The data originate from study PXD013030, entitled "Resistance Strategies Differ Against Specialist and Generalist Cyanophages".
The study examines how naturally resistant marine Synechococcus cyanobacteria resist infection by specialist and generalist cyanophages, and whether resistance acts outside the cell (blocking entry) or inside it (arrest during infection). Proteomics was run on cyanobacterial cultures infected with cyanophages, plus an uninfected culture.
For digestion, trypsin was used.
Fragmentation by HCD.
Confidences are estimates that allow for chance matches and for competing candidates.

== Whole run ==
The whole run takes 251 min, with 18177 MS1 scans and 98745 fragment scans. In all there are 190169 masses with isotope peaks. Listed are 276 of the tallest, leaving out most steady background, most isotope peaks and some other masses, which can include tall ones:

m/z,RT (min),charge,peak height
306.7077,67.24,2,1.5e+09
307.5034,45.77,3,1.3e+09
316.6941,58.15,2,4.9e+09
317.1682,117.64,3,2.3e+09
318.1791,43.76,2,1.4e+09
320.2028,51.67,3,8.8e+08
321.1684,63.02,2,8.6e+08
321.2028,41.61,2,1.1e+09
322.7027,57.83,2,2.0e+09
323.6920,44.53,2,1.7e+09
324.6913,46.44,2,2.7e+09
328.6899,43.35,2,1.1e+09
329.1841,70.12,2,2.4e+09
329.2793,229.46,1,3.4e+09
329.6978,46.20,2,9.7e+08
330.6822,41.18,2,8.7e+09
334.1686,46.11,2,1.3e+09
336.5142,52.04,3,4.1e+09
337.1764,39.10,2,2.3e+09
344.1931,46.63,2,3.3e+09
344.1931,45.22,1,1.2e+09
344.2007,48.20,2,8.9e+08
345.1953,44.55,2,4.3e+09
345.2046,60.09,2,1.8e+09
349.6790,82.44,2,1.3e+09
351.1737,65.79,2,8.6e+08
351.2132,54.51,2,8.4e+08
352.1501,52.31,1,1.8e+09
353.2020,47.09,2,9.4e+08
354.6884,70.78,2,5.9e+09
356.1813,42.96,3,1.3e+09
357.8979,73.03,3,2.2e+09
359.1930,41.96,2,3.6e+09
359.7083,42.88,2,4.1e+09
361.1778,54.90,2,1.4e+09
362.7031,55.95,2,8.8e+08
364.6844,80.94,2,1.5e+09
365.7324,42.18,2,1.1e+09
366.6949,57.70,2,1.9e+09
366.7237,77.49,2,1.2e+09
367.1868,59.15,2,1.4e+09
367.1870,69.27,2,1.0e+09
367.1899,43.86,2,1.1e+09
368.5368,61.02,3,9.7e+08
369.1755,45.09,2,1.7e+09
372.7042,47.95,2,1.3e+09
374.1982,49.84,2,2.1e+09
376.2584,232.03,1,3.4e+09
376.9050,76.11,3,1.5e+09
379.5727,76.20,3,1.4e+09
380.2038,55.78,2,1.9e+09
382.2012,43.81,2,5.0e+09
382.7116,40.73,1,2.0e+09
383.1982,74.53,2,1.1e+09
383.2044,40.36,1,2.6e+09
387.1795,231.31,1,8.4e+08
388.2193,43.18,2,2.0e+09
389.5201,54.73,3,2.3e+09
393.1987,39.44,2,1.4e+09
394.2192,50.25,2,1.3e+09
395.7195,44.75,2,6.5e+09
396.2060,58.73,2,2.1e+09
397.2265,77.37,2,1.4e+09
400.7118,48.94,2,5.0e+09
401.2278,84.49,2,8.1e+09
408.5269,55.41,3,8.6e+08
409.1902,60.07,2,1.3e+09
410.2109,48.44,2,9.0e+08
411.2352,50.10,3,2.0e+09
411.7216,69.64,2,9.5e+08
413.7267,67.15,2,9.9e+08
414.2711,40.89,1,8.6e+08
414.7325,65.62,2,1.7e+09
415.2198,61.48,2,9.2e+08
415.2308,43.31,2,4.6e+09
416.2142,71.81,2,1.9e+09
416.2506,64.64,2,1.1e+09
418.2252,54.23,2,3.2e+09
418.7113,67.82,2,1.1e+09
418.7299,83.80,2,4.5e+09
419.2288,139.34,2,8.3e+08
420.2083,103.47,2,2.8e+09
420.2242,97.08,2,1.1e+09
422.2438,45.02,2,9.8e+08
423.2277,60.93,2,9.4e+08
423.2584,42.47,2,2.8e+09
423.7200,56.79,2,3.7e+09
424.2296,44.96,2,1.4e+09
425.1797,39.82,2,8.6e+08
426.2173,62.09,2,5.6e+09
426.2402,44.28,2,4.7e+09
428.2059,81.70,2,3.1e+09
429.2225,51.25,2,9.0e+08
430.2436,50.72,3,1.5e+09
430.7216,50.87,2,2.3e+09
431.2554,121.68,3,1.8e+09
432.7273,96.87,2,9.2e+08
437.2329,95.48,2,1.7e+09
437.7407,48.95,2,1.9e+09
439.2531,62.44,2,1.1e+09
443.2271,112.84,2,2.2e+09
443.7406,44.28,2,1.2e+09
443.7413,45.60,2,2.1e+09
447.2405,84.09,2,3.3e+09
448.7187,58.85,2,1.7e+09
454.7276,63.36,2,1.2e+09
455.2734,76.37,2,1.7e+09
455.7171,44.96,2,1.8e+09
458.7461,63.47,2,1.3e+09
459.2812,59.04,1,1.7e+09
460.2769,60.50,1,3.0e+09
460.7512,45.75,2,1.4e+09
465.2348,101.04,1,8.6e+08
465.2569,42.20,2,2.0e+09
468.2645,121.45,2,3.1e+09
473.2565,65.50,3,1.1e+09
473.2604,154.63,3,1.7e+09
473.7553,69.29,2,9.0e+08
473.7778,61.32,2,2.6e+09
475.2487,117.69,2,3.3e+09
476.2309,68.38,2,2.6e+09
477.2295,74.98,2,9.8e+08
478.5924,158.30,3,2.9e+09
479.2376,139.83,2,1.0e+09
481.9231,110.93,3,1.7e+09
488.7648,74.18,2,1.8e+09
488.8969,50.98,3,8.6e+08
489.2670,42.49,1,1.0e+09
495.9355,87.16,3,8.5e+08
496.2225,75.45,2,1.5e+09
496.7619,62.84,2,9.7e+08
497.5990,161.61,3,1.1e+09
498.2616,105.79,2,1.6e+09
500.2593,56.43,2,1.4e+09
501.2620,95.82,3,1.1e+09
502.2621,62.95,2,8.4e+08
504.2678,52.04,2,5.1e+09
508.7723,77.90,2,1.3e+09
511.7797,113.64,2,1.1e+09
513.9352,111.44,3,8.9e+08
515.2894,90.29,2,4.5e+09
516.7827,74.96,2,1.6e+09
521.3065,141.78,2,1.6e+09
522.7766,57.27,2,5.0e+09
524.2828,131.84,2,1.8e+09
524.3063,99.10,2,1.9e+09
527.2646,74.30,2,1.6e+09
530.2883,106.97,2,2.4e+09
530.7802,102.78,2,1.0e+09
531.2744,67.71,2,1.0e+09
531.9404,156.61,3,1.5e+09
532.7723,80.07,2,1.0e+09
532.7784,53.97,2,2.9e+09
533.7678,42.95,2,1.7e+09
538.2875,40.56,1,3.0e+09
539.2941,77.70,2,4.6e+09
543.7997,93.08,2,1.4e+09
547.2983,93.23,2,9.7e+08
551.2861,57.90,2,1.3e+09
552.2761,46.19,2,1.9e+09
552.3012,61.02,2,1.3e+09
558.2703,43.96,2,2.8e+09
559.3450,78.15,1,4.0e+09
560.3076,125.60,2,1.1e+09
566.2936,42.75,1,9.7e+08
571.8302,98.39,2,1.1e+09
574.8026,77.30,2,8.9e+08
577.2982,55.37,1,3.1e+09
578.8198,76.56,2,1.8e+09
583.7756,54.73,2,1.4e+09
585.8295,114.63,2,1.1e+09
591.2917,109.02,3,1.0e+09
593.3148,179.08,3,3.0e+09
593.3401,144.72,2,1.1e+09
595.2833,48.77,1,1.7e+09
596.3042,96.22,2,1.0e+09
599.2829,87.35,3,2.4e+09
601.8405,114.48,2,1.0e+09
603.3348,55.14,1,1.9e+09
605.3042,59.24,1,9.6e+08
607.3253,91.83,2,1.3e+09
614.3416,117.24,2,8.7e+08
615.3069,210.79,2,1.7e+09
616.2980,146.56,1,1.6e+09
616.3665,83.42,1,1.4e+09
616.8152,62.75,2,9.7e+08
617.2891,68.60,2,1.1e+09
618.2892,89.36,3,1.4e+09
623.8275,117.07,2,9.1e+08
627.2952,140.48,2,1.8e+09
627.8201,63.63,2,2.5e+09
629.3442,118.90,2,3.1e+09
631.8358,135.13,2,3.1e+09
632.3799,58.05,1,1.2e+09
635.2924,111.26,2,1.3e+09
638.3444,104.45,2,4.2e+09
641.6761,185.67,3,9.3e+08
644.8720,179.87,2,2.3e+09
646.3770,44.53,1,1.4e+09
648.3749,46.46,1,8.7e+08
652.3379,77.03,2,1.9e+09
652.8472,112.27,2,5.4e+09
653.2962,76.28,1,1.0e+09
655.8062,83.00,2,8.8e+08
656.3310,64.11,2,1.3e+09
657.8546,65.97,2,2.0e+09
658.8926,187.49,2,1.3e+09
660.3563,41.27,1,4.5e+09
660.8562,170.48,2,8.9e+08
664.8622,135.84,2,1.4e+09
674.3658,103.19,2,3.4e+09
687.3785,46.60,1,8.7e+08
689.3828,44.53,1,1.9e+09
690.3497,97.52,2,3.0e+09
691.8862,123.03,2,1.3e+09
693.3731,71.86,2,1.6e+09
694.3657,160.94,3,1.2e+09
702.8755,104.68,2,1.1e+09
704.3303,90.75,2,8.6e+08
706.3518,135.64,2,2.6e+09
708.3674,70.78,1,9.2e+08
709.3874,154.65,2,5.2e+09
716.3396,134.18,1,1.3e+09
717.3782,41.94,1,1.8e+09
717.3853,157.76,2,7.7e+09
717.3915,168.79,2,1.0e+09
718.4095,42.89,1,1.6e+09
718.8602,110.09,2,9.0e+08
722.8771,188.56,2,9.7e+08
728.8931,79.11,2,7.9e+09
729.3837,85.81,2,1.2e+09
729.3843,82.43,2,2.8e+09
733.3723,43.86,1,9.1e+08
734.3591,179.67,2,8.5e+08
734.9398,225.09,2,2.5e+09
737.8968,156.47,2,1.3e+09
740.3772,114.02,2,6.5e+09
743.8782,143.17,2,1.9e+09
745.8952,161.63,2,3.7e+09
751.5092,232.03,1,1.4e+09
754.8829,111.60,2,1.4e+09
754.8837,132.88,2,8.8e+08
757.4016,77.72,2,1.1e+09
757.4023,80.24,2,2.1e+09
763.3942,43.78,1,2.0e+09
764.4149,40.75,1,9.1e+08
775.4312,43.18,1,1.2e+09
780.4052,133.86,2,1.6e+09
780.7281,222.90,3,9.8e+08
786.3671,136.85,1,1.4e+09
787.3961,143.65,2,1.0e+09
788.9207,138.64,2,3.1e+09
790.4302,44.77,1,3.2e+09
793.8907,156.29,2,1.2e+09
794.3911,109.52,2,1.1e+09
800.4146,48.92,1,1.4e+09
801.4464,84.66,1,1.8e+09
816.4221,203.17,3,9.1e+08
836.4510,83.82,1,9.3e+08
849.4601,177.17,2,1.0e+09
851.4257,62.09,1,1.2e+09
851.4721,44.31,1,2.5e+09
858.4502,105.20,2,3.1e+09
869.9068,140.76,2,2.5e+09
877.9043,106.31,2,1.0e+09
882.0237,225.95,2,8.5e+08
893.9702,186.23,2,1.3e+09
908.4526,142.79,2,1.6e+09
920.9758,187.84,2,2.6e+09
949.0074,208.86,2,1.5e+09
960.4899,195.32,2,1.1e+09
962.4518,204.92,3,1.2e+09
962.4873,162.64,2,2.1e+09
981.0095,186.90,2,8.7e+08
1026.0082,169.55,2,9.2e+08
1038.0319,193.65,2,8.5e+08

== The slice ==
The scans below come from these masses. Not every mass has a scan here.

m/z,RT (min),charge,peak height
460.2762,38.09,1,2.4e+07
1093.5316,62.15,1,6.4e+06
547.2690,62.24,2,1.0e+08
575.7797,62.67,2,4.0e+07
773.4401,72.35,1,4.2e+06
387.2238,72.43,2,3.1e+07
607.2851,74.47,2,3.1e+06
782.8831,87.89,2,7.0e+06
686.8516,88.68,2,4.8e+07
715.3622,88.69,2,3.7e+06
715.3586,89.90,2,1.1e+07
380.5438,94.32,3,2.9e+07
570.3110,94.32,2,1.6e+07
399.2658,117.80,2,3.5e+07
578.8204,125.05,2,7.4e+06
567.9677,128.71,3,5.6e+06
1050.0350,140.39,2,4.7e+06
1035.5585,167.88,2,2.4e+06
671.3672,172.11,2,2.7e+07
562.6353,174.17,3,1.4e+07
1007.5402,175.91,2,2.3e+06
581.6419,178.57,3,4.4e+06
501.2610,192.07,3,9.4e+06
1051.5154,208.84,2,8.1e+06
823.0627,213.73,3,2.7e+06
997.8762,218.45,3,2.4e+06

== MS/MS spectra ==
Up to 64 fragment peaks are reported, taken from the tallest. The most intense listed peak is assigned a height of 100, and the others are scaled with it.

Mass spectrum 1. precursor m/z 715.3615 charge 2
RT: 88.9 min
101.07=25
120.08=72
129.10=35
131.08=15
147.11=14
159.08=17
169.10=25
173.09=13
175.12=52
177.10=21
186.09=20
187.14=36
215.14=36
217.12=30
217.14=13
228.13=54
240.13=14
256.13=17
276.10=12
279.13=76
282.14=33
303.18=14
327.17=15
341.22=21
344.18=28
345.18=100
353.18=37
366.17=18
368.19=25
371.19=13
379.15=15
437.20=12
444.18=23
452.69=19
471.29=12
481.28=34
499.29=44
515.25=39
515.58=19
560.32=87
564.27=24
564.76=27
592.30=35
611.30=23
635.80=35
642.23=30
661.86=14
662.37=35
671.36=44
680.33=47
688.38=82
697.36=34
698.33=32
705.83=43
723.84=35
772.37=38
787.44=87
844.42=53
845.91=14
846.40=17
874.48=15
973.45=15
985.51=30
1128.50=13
Sequence: TLEIEPE(+57.02)NQTAK
How sure: 35%
Identified fragments:
101.07 imm Q
129.10 y1-H2O
147.11 y1
187.14 a2
215.14 b2
344.18 b3
844.42 y7
973.45 y8

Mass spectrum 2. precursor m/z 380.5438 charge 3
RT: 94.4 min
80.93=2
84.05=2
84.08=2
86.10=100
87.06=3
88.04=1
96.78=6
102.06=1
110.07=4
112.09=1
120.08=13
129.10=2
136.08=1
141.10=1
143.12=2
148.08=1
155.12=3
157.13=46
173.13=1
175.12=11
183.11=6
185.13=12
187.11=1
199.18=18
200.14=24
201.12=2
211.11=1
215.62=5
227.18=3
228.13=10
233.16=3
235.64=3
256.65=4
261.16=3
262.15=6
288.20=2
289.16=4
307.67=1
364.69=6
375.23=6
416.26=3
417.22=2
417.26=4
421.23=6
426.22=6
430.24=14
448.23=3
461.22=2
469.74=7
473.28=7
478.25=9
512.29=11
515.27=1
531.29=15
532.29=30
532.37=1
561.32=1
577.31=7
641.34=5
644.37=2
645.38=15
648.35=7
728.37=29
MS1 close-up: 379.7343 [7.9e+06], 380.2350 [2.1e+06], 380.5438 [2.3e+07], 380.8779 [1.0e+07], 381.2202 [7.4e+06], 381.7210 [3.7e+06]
Sequence: ALNLSEHLSR
How sure: 99%
Identified fragments:
84.05 imm E-H2O
86.10 imm L/I
87.06 imm N
102.06 imm E
110.07 imm H
112.09 imm R-NH3
157.13 a2
173.13 internal LS-CO
175.12 y1
183.11 internal LS-H2O
185.13 b2
200.14 internal LN-CO
201.12 internal LS
228.13 internal LN
256.65 y4^2
262.15 y2
364.69 y6^2
375.23 y3
421.23 y7^2
469.74 y8-NH3^2
478.25 y8^2
512.29 y4
641.34 y5
728.37 y6

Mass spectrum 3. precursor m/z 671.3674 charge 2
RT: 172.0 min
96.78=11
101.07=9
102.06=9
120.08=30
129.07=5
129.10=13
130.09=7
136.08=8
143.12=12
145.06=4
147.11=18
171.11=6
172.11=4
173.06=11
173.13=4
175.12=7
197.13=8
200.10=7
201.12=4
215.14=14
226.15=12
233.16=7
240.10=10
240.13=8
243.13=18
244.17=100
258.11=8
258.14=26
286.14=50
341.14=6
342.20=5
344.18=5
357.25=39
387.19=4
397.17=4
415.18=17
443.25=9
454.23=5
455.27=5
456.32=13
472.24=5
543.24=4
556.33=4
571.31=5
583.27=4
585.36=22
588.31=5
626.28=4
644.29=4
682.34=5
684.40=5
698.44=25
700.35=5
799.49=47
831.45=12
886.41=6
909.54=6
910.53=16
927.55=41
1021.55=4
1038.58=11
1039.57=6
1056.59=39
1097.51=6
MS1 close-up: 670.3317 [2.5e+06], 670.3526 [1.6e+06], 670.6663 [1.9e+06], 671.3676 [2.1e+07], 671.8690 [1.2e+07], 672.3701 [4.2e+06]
Sequence: DGLEQTLEVLPK
How sure: 99%
Identified fragments:
101.07 imm Q
102.06 imm E
129.10 y1-H2O
130.09 y1-NH3
143.12 internal GL-CO
145.06 a2
147.11 y1
171.11 internal GL
173.06 b2
197.13 internal TL-H2O
215.14 internal TL
226.15 y2-H2O
240.10 internal EQ-H2O
243.13 internal LE
244.17 y2
258.11 internal EQ
258.14 a3
286.14 b3
342.20 internal LEV
344.18 internal TLE
357.25 y3
387.19 a4
397.17 b4-H2O
415.18 b4
443.25 internal TLEV
455.27 y8-H2O^2
456.32 y4
472.24 internal LEQT
543.24 b5
585.36 y5
626.28 b6-H2O
644.29 b6
698.44 y6
799.49 y7
886.41 b8
909.54 y8-H2O
910.53 y8-NH3
927.55 y8
1038.58 y9-H2O
1039.57 y9-NH3
1056.59 y9

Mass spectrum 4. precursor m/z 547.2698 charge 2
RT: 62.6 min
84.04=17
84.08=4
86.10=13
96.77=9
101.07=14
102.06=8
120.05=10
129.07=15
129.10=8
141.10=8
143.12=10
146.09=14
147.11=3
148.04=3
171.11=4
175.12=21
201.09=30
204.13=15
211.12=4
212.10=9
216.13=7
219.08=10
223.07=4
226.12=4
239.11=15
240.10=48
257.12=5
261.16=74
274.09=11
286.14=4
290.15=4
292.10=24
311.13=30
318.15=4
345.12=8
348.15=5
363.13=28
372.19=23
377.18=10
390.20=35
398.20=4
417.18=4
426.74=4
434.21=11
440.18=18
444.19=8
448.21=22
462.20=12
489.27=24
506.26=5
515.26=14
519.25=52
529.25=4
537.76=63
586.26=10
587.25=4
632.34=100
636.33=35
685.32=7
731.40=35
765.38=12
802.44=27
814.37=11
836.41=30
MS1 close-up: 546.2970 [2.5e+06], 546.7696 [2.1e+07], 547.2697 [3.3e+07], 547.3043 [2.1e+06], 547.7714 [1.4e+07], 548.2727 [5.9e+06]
Sequence: GSM(+15.99)AVLAASDR
How sure: 99%
Identified fragments:
86.10 imm L/I
175.12 y1
274.09 b3-H2O
292.10 b3
318.15 internal M(+15.99)AV
345.12 b4-H2O
363.13 b4
377.18 y3
398.20 b5-CH4SO
434.21 a5
444.19 b5-H2O
448.21 y4
462.20 b5
519.25 y5
632.34 y6
731.40 y7
802.44 y8

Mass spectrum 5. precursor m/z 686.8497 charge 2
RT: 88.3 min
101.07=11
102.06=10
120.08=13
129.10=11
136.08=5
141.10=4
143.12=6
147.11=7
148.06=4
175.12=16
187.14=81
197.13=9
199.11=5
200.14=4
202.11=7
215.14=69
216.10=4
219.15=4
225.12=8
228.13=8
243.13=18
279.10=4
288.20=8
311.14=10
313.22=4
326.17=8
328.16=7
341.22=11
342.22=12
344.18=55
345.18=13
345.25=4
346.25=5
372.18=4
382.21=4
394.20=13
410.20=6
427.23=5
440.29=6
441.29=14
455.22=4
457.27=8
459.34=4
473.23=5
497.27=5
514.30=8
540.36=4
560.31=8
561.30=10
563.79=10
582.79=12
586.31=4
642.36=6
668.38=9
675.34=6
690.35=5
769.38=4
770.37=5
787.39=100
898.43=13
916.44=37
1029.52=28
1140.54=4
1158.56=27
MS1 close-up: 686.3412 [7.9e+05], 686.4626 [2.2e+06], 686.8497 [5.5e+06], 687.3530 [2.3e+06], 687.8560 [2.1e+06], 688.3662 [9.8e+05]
Sequence: TLEIEPENQTAK
How sure: 99%
Identified fragments:
101.07 imm Q
102.06 imm E
129.10 y1-H2O
147.11 y1
187.14 a2
197.13 b2-H2O
200.14 y2-H2O
215.14 b2
225.12 internal LE-H2O
243.13 internal LE
326.17 b3-H2O
344.18 b3
372.18 internal EIE
394.20 y7^2
457.27 b4
561.30 y5
586.31 b5
769.38 y7-H2O
770.37 y7-NH3
787.39 y7
898.43 y8-H2O
916.44 y8
1029.52 y9
1140.54 y10-H2O
1158.56 y10

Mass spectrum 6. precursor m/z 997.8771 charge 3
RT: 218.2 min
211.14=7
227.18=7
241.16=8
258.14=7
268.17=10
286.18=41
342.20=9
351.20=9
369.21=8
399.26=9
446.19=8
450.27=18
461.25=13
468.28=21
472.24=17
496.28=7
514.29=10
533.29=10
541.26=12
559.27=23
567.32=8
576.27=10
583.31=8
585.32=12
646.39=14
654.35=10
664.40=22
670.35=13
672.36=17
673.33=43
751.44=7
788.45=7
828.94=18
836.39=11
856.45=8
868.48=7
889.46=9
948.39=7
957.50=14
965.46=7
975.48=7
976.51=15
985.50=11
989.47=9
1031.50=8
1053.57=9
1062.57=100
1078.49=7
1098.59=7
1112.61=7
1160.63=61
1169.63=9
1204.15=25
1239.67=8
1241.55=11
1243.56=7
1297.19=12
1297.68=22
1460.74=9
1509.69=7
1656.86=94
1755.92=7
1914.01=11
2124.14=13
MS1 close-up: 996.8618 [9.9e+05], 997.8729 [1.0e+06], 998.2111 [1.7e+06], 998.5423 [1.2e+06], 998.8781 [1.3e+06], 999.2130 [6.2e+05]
Sequence: TAIIDASPVPIGTVPVYQALESVHGSIEK
How sure: 99%
Identified fragments:
211.14 internal PI
227.18 internal II
258.14 y2-H2O
268.17 b3-H2O
286.18 b3
342.20 internal IID
369.21 internal PIGT
399.26 b4
468.28 internal PIGTV
496.28 b5-H2O
514.29 b5
533.29 y5
567.32 b6-H2O
585.32 b6
654.35 b7-H2O
670.35 y6
672.36 b7
828.94 y15^2
856.45 y8
868.48 b9
957.50 y18^2
985.50 y9
1053.57 y20-H2O^2
1062.57 y20^2
1098.59 y10
1160.63 y22^2
1169.63 y11
1204.15 y23^2
1239.67 y24^2
1297.19 y25^2
1297.68 y12
1460.74 y13
1656.86 y15
1755.92 y16
1914.01 y18
2124.14 y20

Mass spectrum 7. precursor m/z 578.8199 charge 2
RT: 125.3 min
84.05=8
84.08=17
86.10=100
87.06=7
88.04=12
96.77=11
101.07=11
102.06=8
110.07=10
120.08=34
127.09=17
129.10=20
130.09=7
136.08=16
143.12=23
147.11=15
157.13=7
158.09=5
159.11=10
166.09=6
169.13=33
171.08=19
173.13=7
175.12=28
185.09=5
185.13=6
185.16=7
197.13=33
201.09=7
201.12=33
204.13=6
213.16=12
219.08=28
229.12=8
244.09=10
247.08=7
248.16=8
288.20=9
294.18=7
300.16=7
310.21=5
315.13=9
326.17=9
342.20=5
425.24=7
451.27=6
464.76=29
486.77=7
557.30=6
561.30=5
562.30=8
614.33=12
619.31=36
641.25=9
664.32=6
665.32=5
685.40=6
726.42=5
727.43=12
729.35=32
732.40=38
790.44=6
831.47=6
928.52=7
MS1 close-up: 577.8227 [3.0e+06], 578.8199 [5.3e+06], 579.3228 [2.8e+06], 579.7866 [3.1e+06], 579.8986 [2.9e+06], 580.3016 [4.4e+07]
Sequence: DLPVIGSASAAR
How sure: 99%
Identified fragments:
86.10 imm L/I
88.04 a1
158.09 y1-NH3
175.12 y1
201.12 a2
229.12 b2
310.21 internal LPV
326.17 b3
425.24 b4
464.76 y10^2
562.30 y6
619.31 y7
732.40 y8
831.47 y9
928.52 y10

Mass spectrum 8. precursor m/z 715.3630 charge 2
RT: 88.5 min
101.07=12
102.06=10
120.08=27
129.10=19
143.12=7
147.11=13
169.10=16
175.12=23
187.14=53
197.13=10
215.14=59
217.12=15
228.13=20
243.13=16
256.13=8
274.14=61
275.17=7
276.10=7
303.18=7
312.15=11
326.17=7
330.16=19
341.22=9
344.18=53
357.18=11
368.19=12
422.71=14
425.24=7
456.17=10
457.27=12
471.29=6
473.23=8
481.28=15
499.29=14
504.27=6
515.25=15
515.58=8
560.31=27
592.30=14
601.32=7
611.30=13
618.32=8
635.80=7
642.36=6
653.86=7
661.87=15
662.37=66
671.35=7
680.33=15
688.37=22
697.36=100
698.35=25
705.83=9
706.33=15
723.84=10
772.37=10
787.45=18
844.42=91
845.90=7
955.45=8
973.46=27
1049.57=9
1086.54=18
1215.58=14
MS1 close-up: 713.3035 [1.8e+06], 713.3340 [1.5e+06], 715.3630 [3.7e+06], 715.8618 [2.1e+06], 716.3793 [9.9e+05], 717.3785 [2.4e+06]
Sequence: no reliable match

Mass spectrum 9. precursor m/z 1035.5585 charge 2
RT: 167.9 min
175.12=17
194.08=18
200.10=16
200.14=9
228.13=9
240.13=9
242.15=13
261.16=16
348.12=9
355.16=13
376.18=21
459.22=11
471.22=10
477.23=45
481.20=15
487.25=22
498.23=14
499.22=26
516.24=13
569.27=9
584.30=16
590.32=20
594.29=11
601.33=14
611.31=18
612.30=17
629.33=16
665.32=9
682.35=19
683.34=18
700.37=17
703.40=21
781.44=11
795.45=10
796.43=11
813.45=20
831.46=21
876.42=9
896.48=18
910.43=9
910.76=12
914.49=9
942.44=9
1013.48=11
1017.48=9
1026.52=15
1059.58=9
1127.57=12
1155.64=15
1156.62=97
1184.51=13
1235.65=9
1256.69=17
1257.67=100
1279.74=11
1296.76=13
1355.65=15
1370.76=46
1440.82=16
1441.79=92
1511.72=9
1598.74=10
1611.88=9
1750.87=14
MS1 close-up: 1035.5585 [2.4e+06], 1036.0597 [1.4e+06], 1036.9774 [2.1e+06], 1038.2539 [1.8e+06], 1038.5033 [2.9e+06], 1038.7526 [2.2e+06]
Sequence: LSSGNGIAITPEQVLITN(+0.98)GGK
How sure: 98%
Identified fragments:
200.14 internal QV-CO
228.13 internal QV
242.15 internal GIA
261.16 y3
355.16 internal PEQ
376.18 y4
459.22 b5
477.23 y5
498.23 b6-H2O
499.22 b6-NH3
516.24 b6
590.32 y6
601.33 a7
611.31 b7-H2O
612.30 b7-NH3
629.33 b7
682.35 b8-H2O
683.34 b8-NH3
700.37 b8
703.40 y7
795.45 b9-H2O
796.43 b9-NH3
813.45 b9
896.48 b10-H2O
914.49 b10
1156.62 y11
1257.67 y12
1370.76 y13
1441.79 y14
1611.88 y16

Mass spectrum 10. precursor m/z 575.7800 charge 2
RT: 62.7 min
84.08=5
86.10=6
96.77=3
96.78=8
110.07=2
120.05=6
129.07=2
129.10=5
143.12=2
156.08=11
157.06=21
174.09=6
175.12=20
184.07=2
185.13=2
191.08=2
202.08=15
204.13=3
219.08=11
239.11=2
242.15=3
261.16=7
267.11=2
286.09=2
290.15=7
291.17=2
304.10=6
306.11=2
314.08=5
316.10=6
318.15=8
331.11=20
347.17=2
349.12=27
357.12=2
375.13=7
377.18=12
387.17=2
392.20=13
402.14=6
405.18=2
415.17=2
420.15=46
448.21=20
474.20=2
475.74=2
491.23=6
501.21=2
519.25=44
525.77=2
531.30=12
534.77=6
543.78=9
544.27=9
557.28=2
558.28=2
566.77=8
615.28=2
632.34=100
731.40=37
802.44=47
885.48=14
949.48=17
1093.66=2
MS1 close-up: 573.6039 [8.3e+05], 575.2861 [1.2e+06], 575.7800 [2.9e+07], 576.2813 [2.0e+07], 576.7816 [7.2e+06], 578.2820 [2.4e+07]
Relative to scan 4, the neutral mass is about 57.02 Da heavier. The peaks in common include that scan's y1, y3, y4, y5, y6, y7 and y8. Shifted by that mass: scan 4's b3 to 349.12, b4 to 420.15.
Sequence: (+57.02)-GSM(+15.99)AVLAASDR
How sure: 60%
Identified fragments:
86.10 imm L/I
174.09 a2
175.12 y1
184.07 b2-H2O
185.13 internal LA
191.08 internal M(+15.99)A-CO
202.08 b2
219.08 internal M(+15.99)A
306.11 internal SM(+15.99)A
318.15 internal M(+15.99)AV
331.11 b3-H2O
349.12 b3
377.18 y3
402.14 b4-H2O
405.18 internal SM(+15.99)AV
420.15 b4
448.21 y4
501.21 b5-H2O
519.25 y5
543.78 precursor-CH4SO^2
566.77 precursor-H2O^2
632.34 y6
731.40 y7
802.44 y8
885.48 y9-CH4SO
949.48 y9

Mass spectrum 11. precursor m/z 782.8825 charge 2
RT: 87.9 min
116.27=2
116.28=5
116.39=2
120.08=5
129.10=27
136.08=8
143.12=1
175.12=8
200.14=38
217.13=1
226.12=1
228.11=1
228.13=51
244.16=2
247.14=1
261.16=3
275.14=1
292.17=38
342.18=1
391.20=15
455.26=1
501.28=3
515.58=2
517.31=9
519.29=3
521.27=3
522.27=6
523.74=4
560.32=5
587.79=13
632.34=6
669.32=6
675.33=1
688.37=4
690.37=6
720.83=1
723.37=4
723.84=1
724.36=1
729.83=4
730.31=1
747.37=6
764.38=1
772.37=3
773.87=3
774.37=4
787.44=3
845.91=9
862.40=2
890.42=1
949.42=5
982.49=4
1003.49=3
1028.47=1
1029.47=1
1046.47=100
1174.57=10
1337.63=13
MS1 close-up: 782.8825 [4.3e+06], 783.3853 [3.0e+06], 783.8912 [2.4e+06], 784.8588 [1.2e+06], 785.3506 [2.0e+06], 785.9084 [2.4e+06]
Sequence: (+57.02)-GLYKPSDDDQLTR
How sure: 65%
Identified fragments:
136.08 imm Y
175.12 y1
200.14 a2
228.13 b2
292.17 internal YK
391.20 b3
501.28 b4-H2O
517.31 y4
519.29 b4
523.74 y9^2
587.79 y10^2
632.34 y5
669.32 y11^2
747.37 y6
774.37 precursor-NH3^2
862.40 y7
949.42 y8
1028.47 y9-H2O
1029.47 y9-H2O iso1
1046.47 y9
1174.57 y10
1337.63 y11

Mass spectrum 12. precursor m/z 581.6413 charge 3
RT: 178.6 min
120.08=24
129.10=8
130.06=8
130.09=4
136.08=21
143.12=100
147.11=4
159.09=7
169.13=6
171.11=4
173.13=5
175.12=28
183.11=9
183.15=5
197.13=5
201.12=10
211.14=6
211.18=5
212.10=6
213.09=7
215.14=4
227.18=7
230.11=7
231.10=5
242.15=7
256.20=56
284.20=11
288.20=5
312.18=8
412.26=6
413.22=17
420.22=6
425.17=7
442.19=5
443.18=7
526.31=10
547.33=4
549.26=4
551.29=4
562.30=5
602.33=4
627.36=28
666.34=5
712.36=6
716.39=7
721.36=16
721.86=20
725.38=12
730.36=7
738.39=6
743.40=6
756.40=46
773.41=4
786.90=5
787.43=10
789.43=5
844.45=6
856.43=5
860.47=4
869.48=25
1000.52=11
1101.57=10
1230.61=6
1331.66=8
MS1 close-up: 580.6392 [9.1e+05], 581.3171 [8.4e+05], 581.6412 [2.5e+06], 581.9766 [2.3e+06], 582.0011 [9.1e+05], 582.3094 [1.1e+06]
Sequence: (+57.02)-ILQTETMIETLTHR
How sure: 90%
Identified fragments:
143.12 a1
171.11 b1
175.12 y1
197.13 internal TL-H2O
212.10 internal QT-H2O
213.09 internal TE-H2O
215.14 internal TL
230.11 internal QT
231.10 internal TE
242.15 internal LQ
256.20 a2
284.20 b2
312.18 y2
412.26 b3
413.22 y3
526.31 y4
551.29 y9^2
627.36 y5
666.34 y11^2
721.36 y12-H2O^2
721.86 y12-NH3^2
725.38 b6-H2O
730.36 y12^2
738.39 y6-H2O
743.40 b6
756.40 y6
786.90 y13^2
856.43 b7-H2O
869.48 y7
1000.52 y8
1101.57 y9
1230.61 y10
1331.66 y11

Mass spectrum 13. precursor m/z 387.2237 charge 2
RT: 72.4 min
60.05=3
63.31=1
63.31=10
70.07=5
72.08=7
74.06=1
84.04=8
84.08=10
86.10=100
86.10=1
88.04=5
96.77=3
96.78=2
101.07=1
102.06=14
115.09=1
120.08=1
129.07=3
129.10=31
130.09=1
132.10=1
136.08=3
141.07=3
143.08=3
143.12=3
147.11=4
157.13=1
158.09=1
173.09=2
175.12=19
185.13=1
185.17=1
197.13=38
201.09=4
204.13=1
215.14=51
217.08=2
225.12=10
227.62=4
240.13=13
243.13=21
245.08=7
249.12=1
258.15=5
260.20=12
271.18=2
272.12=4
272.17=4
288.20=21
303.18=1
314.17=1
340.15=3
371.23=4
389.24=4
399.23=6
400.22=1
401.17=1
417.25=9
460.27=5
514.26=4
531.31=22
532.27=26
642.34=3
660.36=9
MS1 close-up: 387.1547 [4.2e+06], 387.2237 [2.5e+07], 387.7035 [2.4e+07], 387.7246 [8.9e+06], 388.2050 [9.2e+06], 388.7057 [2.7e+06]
Sequence: LEAAEKL
How sure: 99%
Identified fragments:
84.04 imm E-H2O
84.08 imm K-NH3
86.10 imm L/I
102.06 imm E
115.09 internal AA-CO
132.10 y1
143.08 internal AA
173.09 internal EA-CO
201.09 internal EA
215.14 a2
225.12 b2-H2O
240.13 internal EK-H2O
243.13 b2
258.15 internal EK
260.20 y2
272.12 internal EAA
314.17 b3
371.23 y3-H2O
389.24 y3
400.22 internal AAEK
401.17 internal EAAE
460.27 y4
531.31 y5
642.34 b6
660.36 y6

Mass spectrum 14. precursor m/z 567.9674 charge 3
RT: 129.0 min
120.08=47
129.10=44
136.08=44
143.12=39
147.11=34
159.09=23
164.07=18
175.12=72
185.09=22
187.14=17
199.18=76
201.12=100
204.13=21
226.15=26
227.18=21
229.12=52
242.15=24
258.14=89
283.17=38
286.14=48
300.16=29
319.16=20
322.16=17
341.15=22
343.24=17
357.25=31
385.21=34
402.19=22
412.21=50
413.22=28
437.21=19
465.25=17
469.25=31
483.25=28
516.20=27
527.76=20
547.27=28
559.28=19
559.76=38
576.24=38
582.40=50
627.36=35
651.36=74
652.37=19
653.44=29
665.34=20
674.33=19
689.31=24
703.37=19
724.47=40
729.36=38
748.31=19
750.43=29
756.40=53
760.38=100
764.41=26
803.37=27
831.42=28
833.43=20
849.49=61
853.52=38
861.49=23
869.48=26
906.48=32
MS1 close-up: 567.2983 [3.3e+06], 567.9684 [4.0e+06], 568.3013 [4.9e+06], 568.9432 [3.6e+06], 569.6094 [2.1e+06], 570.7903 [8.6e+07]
Relative to scan 12, the neutral mass is about 41.02 Da lighter. Recurring here: that scan's y1, y3, y5, y6 and y7.
Sequence: ILQTETM(+15.99)IETLTHR
How sure: 99%
Identified fragments:
175.12 y1
199.18 a2
227.18 b2
413.22 y3
559.28 y9^2
627.36 y5
674.33 y11^2
729.36 y12-H2O^2
756.40 y6
869.48 y7
Likely co-fragmented peptide: M(+15.99)AIDEINAAGGVEVDGK, 3+, precursor 568.94. Ions: y1 147.11, y2 204.13, y3 319.16, b5 576.24, b6 689.31, y8 760.38, y9 831.42

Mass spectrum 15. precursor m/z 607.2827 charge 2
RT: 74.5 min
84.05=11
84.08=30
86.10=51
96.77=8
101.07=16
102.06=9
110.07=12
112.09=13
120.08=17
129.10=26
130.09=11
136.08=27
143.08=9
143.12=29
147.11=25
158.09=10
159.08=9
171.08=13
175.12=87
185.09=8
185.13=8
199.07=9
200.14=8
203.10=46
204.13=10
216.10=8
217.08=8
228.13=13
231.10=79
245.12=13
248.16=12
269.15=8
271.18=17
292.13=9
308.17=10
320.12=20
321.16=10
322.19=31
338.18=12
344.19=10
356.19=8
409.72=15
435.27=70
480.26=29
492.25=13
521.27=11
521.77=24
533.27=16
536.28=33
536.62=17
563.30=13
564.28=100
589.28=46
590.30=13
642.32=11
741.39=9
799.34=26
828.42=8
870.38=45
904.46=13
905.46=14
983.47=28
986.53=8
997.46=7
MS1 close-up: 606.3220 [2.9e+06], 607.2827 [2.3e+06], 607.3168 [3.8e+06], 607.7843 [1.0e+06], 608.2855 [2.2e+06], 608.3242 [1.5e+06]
Sequence: TEIASYDADTK
How sure: 99%
Identified fragments:
84.05 imm E-H2O
84.08 imm K-NH3
86.10 imm L/I
102.06 imm E
129.10 y1-H2O
130.09 y1-NH3
136.08 imm Y
147.11 y1
203.10 a2
231.10 b2
248.16 y2
344.19 b3
799.34 y7
870.38 y8
983.47 y9

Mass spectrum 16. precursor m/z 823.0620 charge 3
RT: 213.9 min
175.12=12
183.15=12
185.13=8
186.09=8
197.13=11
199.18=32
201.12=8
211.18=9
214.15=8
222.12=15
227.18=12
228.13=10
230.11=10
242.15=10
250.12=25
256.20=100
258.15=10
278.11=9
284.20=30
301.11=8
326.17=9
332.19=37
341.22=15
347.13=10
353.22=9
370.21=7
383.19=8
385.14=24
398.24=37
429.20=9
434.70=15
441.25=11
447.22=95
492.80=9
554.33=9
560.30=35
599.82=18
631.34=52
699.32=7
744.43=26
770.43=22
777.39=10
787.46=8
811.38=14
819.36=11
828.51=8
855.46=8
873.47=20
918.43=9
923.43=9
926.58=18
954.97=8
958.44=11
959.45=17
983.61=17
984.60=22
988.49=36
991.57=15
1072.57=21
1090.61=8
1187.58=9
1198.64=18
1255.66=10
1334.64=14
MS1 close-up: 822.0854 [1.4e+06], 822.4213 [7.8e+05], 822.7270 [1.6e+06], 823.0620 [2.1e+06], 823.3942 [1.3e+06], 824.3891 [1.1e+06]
Sequence: no confident match

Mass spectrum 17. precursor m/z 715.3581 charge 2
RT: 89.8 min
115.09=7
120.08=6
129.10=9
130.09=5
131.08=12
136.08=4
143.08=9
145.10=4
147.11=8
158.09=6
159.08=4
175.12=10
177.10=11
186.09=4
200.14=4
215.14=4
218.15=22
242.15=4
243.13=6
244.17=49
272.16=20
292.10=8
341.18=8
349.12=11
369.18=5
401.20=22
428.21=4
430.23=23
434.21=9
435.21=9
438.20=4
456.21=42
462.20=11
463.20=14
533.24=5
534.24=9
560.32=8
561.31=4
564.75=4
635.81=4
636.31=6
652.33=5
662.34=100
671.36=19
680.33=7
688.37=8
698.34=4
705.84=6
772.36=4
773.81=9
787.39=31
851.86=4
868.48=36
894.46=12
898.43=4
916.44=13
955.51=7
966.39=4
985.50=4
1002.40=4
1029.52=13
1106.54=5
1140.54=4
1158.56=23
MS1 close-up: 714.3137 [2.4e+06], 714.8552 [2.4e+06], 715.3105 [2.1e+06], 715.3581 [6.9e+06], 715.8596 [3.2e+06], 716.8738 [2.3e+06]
Compared with scan 5, the neutral mass is about 57.02 Da heavier. Recurring here: scan 5's y1, y7, y8, y9 and y10. Shifted by that mass: scan 5's b2 to 272.16, b3 to 401.20.
Sequence: (+57.02)-TLEIEPENQTAK
How sure: 85%
Identified fragments:
129.10 y1-H2O
130.09 y1-NH3
131.08 a1
147.11 y1
159.08 b1
200.14 y2-H2O
218.15 y2
244.17 a2
272.16 b2
401.20 b3
430.23 y4-NH3
787.39 y7
898.43 y8-H2O
916.44 y8
1029.52 y9
1158.56 y10

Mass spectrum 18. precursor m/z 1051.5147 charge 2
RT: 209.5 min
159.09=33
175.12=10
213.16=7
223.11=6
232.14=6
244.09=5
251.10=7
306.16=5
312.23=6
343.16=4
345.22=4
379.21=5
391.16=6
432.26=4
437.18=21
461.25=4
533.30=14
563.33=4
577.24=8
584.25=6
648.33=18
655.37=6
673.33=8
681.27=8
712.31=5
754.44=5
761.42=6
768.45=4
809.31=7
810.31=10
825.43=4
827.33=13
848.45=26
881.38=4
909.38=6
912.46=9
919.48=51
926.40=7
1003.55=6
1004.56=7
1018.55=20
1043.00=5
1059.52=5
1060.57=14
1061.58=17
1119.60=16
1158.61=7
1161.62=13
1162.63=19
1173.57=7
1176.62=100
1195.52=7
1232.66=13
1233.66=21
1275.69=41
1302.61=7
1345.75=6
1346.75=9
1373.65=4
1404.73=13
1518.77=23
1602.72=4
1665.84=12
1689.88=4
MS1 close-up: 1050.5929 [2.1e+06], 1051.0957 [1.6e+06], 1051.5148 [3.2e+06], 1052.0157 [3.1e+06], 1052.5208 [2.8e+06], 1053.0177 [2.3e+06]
Sequence: SYWFNEVGTVASIDTSGIR
How sure: 99%
Identified fragments:
159.09 imm W
175.12 y1
223.11 a2
244.09 internal NE
251.10 b2
343.16 internal NEV
345.22 y3
391.16 internal FNE
432.26 y4
437.18 b3
533.30 y5
577.24 internal WFNE
584.25 b4
648.33 y6
681.27 b5-NH3
761.42 y7
810.31 b6-NH3
827.33 b6
848.45 y8
909.38 b7-NH3
919.48 y9
926.40 b7
1018.55 y10
1043.00 precursor-NH3^2
1119.60 y11
1158.61 y12-H2O
1176.62 y12
1275.69 y13
1404.73 y14
1518.77 y15
1665.84 y16

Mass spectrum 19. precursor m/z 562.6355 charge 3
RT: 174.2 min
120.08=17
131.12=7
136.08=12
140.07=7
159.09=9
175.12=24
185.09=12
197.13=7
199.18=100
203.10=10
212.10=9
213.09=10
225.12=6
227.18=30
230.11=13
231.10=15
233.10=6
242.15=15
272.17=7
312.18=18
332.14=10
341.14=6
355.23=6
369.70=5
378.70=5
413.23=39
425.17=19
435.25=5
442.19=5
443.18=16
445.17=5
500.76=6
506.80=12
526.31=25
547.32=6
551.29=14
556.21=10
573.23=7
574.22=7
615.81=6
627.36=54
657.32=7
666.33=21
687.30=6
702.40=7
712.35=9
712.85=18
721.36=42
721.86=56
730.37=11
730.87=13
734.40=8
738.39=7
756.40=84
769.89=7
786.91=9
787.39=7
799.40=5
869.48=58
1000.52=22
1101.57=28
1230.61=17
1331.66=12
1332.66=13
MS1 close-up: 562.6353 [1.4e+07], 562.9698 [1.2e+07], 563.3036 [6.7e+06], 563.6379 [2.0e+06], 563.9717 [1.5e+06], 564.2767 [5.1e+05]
Against scan 12, this peptide measures about 57.02 Da lighter. Shared peaks include scan 12's y8, y9, y9^2, y10, y11, y11^2, y12^2 and y13^2. Shifted by that mass: scan 12's b2 to 227.18, b3 to 355.23.
Sequence: ILQTETMIETLTHR
How sure: 99%
Identified fragments:
175.12 y1
199.18 a2
203.10 internal TE-CO
212.10 internal QT-H2O
213.09 internal TE-H2O
227.18 b2
230.11 internal QT
231.10 internal TE
233.10 internal TM
242.15 internal LQ
312.18 y2
332.14 internal TET
355.23 b3
369.70 y6-H2O^2
378.70 y6^2
413.23 y3
435.25 y7^2
500.76 y8^2
526.31 y4
551.29 y9^2
615.81 y10^2
627.36 y5
657.32 y11-H2O^2
666.33 y11^2
721.36 y12-H2O^2
721.86 y12-NH3^2
730.37 y12^2
730.87 y12^2 iso1
738.39 y6-H2O
756.40 y6
786.91 y13^2
799.40 b7-H2O
869.48 y7
1000.52 y8
1101.57 y9
1230.61 y10
1331.66 y11

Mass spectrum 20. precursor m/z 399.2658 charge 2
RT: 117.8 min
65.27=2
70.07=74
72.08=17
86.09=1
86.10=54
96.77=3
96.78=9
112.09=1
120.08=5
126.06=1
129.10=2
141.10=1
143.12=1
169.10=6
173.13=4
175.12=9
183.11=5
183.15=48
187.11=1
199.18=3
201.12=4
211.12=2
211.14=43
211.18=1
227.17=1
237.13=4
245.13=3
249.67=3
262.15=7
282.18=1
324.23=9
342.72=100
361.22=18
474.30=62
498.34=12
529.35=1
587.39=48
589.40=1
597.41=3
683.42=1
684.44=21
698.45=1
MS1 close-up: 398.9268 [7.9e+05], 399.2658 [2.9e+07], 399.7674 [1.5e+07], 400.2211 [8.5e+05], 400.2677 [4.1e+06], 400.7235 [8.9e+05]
Sequence: LPLLVSR
How sure: 99%
Identified fragments:
70.07 imm P
72.08 imm V
86.10 imm L/I
112.09 imm R-NH3
169.10 internal VS-H2O
175.12 y1
183.15 a2
187.11 internal VS
199.18 internal LL-CO
211.14 b2
227.17 internal LL
245.13 y2-NH3
262.15 y2
324.23 b3
342.72 y6^2
361.22 y3
474.30 y4
587.39 y5
684.44 y6

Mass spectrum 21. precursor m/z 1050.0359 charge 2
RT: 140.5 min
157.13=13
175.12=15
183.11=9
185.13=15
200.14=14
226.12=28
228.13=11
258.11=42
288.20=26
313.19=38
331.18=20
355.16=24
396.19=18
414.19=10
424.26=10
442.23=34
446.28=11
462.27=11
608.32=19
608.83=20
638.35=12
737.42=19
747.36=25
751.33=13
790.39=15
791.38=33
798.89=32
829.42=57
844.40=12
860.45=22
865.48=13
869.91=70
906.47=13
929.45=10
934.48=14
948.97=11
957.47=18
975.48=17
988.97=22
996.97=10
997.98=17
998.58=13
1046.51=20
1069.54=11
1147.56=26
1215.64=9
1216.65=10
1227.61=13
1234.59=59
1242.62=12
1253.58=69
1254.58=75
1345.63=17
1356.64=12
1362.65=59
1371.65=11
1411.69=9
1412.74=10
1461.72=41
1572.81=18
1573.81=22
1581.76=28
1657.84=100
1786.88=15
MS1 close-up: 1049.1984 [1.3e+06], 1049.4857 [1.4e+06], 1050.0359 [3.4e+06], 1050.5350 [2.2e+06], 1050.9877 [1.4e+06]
Sequence: AIQEPVVQSTADLSQEDIR
How sure: 99%
Identified fragments:
157.13 a2
175.12 y1
185.13 b2
200.14 internal VQ-CO
228.13 internal VQ
258.11 internal QE
288.20 y2
313.19 b3
355.16 internal QEP
424.26 internal PVVQ
442.23 b4
638.35 b6
737.42 b7
747.36 y6
829.42 y15^2
860.45 y7
865.48 b8
948.97 y17-H2O^2
957.47 y8-H2O
975.48 y8
1046.51 y9
1147.56 y10
1234.59 y11
1345.63 y12-NH3
1362.65 y12
1461.72 y13
1657.84 y15
1786.88 y16

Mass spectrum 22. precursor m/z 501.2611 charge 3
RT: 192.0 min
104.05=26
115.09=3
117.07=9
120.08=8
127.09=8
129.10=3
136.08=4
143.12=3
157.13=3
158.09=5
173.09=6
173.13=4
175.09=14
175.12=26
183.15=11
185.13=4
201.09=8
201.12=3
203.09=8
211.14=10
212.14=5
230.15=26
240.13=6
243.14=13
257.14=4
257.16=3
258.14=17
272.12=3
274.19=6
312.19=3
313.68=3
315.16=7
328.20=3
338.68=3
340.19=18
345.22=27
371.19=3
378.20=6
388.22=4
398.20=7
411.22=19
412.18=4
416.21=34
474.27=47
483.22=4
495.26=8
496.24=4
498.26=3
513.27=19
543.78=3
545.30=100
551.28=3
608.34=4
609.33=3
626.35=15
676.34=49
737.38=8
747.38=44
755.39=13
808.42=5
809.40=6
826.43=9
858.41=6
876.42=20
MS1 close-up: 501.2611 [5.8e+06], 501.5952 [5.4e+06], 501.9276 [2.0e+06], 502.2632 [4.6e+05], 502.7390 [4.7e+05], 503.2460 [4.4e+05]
Sequence: no peptide assigned

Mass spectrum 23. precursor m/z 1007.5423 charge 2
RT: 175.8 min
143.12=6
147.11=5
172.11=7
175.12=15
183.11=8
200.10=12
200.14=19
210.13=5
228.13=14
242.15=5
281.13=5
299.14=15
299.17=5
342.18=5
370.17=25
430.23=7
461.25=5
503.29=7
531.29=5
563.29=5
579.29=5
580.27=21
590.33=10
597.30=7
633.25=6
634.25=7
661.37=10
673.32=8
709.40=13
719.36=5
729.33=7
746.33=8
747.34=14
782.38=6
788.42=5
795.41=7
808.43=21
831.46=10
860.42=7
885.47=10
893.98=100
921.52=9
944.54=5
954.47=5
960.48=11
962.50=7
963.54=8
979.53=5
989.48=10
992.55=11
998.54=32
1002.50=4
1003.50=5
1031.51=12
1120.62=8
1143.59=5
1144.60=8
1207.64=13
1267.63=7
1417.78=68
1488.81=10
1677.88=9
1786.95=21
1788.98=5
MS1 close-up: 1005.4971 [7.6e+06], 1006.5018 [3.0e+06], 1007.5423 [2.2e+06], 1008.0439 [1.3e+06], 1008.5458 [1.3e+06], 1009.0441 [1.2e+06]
Sequence: QVPSNAPLSQAIFASGGITR
How sure: 99%
Identified fragments:
172.11 internal QA-CO
175.12 y1
200.10 internal QA
200.14 a2
210.13 b2-H2O
228.13 b2
281.13 internal PSN-H2O
299.14 internal PSN
370.17 internal PSNA
503.29 y5
579.29 b6-H2O
580.27 b6-NH3
590.33 y6
597.30 b6
661.37 y7
709.40 y14^2
808.43 y8
885.47 y18-NH3^2
893.98 y18^2
921.52 y9
992.55 y10
998.54 precursor-H2O^2
1120.62 y11
1207.64 y12
1417.78 y14
1488.81 y15
1786.95 y18

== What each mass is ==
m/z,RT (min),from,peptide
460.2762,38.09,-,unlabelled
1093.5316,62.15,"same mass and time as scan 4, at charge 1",GSM(+15.99)AVLAASDR
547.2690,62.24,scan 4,GSM(+15.99)AVLAASDR
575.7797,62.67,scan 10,(+57.02)-GSM(+15.99)AVLAASDR (uncertain)
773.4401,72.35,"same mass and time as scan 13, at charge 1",LEAAEKL
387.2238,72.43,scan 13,LEAAEKL
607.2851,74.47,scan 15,TEIASYDADTK
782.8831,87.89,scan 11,(+57.02)-GLYKPSDDDQLTR (uncertain)
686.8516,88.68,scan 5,TLEIEPENQTAK
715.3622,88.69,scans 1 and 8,TLEIEPE(+57.02)NQTAK (only a guess)
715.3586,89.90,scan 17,(+57.02)-TLEIEPENQTAK
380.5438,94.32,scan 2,ALNLSEHLSR
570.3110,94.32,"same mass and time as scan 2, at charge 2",ALNLSEHLSR
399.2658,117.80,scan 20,LPLLVSR
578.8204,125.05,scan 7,DLPVIGSASAAR
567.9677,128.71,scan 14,ILQTETM(+15.99)IETLTHR
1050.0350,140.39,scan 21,AIQEPVVQSTADLSQEDIR
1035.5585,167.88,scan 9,LSSGNGIAITPEQVLITN(+0.98)GGK
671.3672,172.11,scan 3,DGLEQTLEVLPK
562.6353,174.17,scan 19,ILQTETMIETLTHR
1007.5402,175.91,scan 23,QVPSNAPLSQAIFASGGITR
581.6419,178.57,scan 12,(+57.02)-ILQTETMIETLTHR
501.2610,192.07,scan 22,unlabelled
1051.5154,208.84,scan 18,SYWFNEVGTVASIDTSGIR
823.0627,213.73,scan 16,unlabelled
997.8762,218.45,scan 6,TAIIDASPVPIGTVPVYQALESVHGSIEK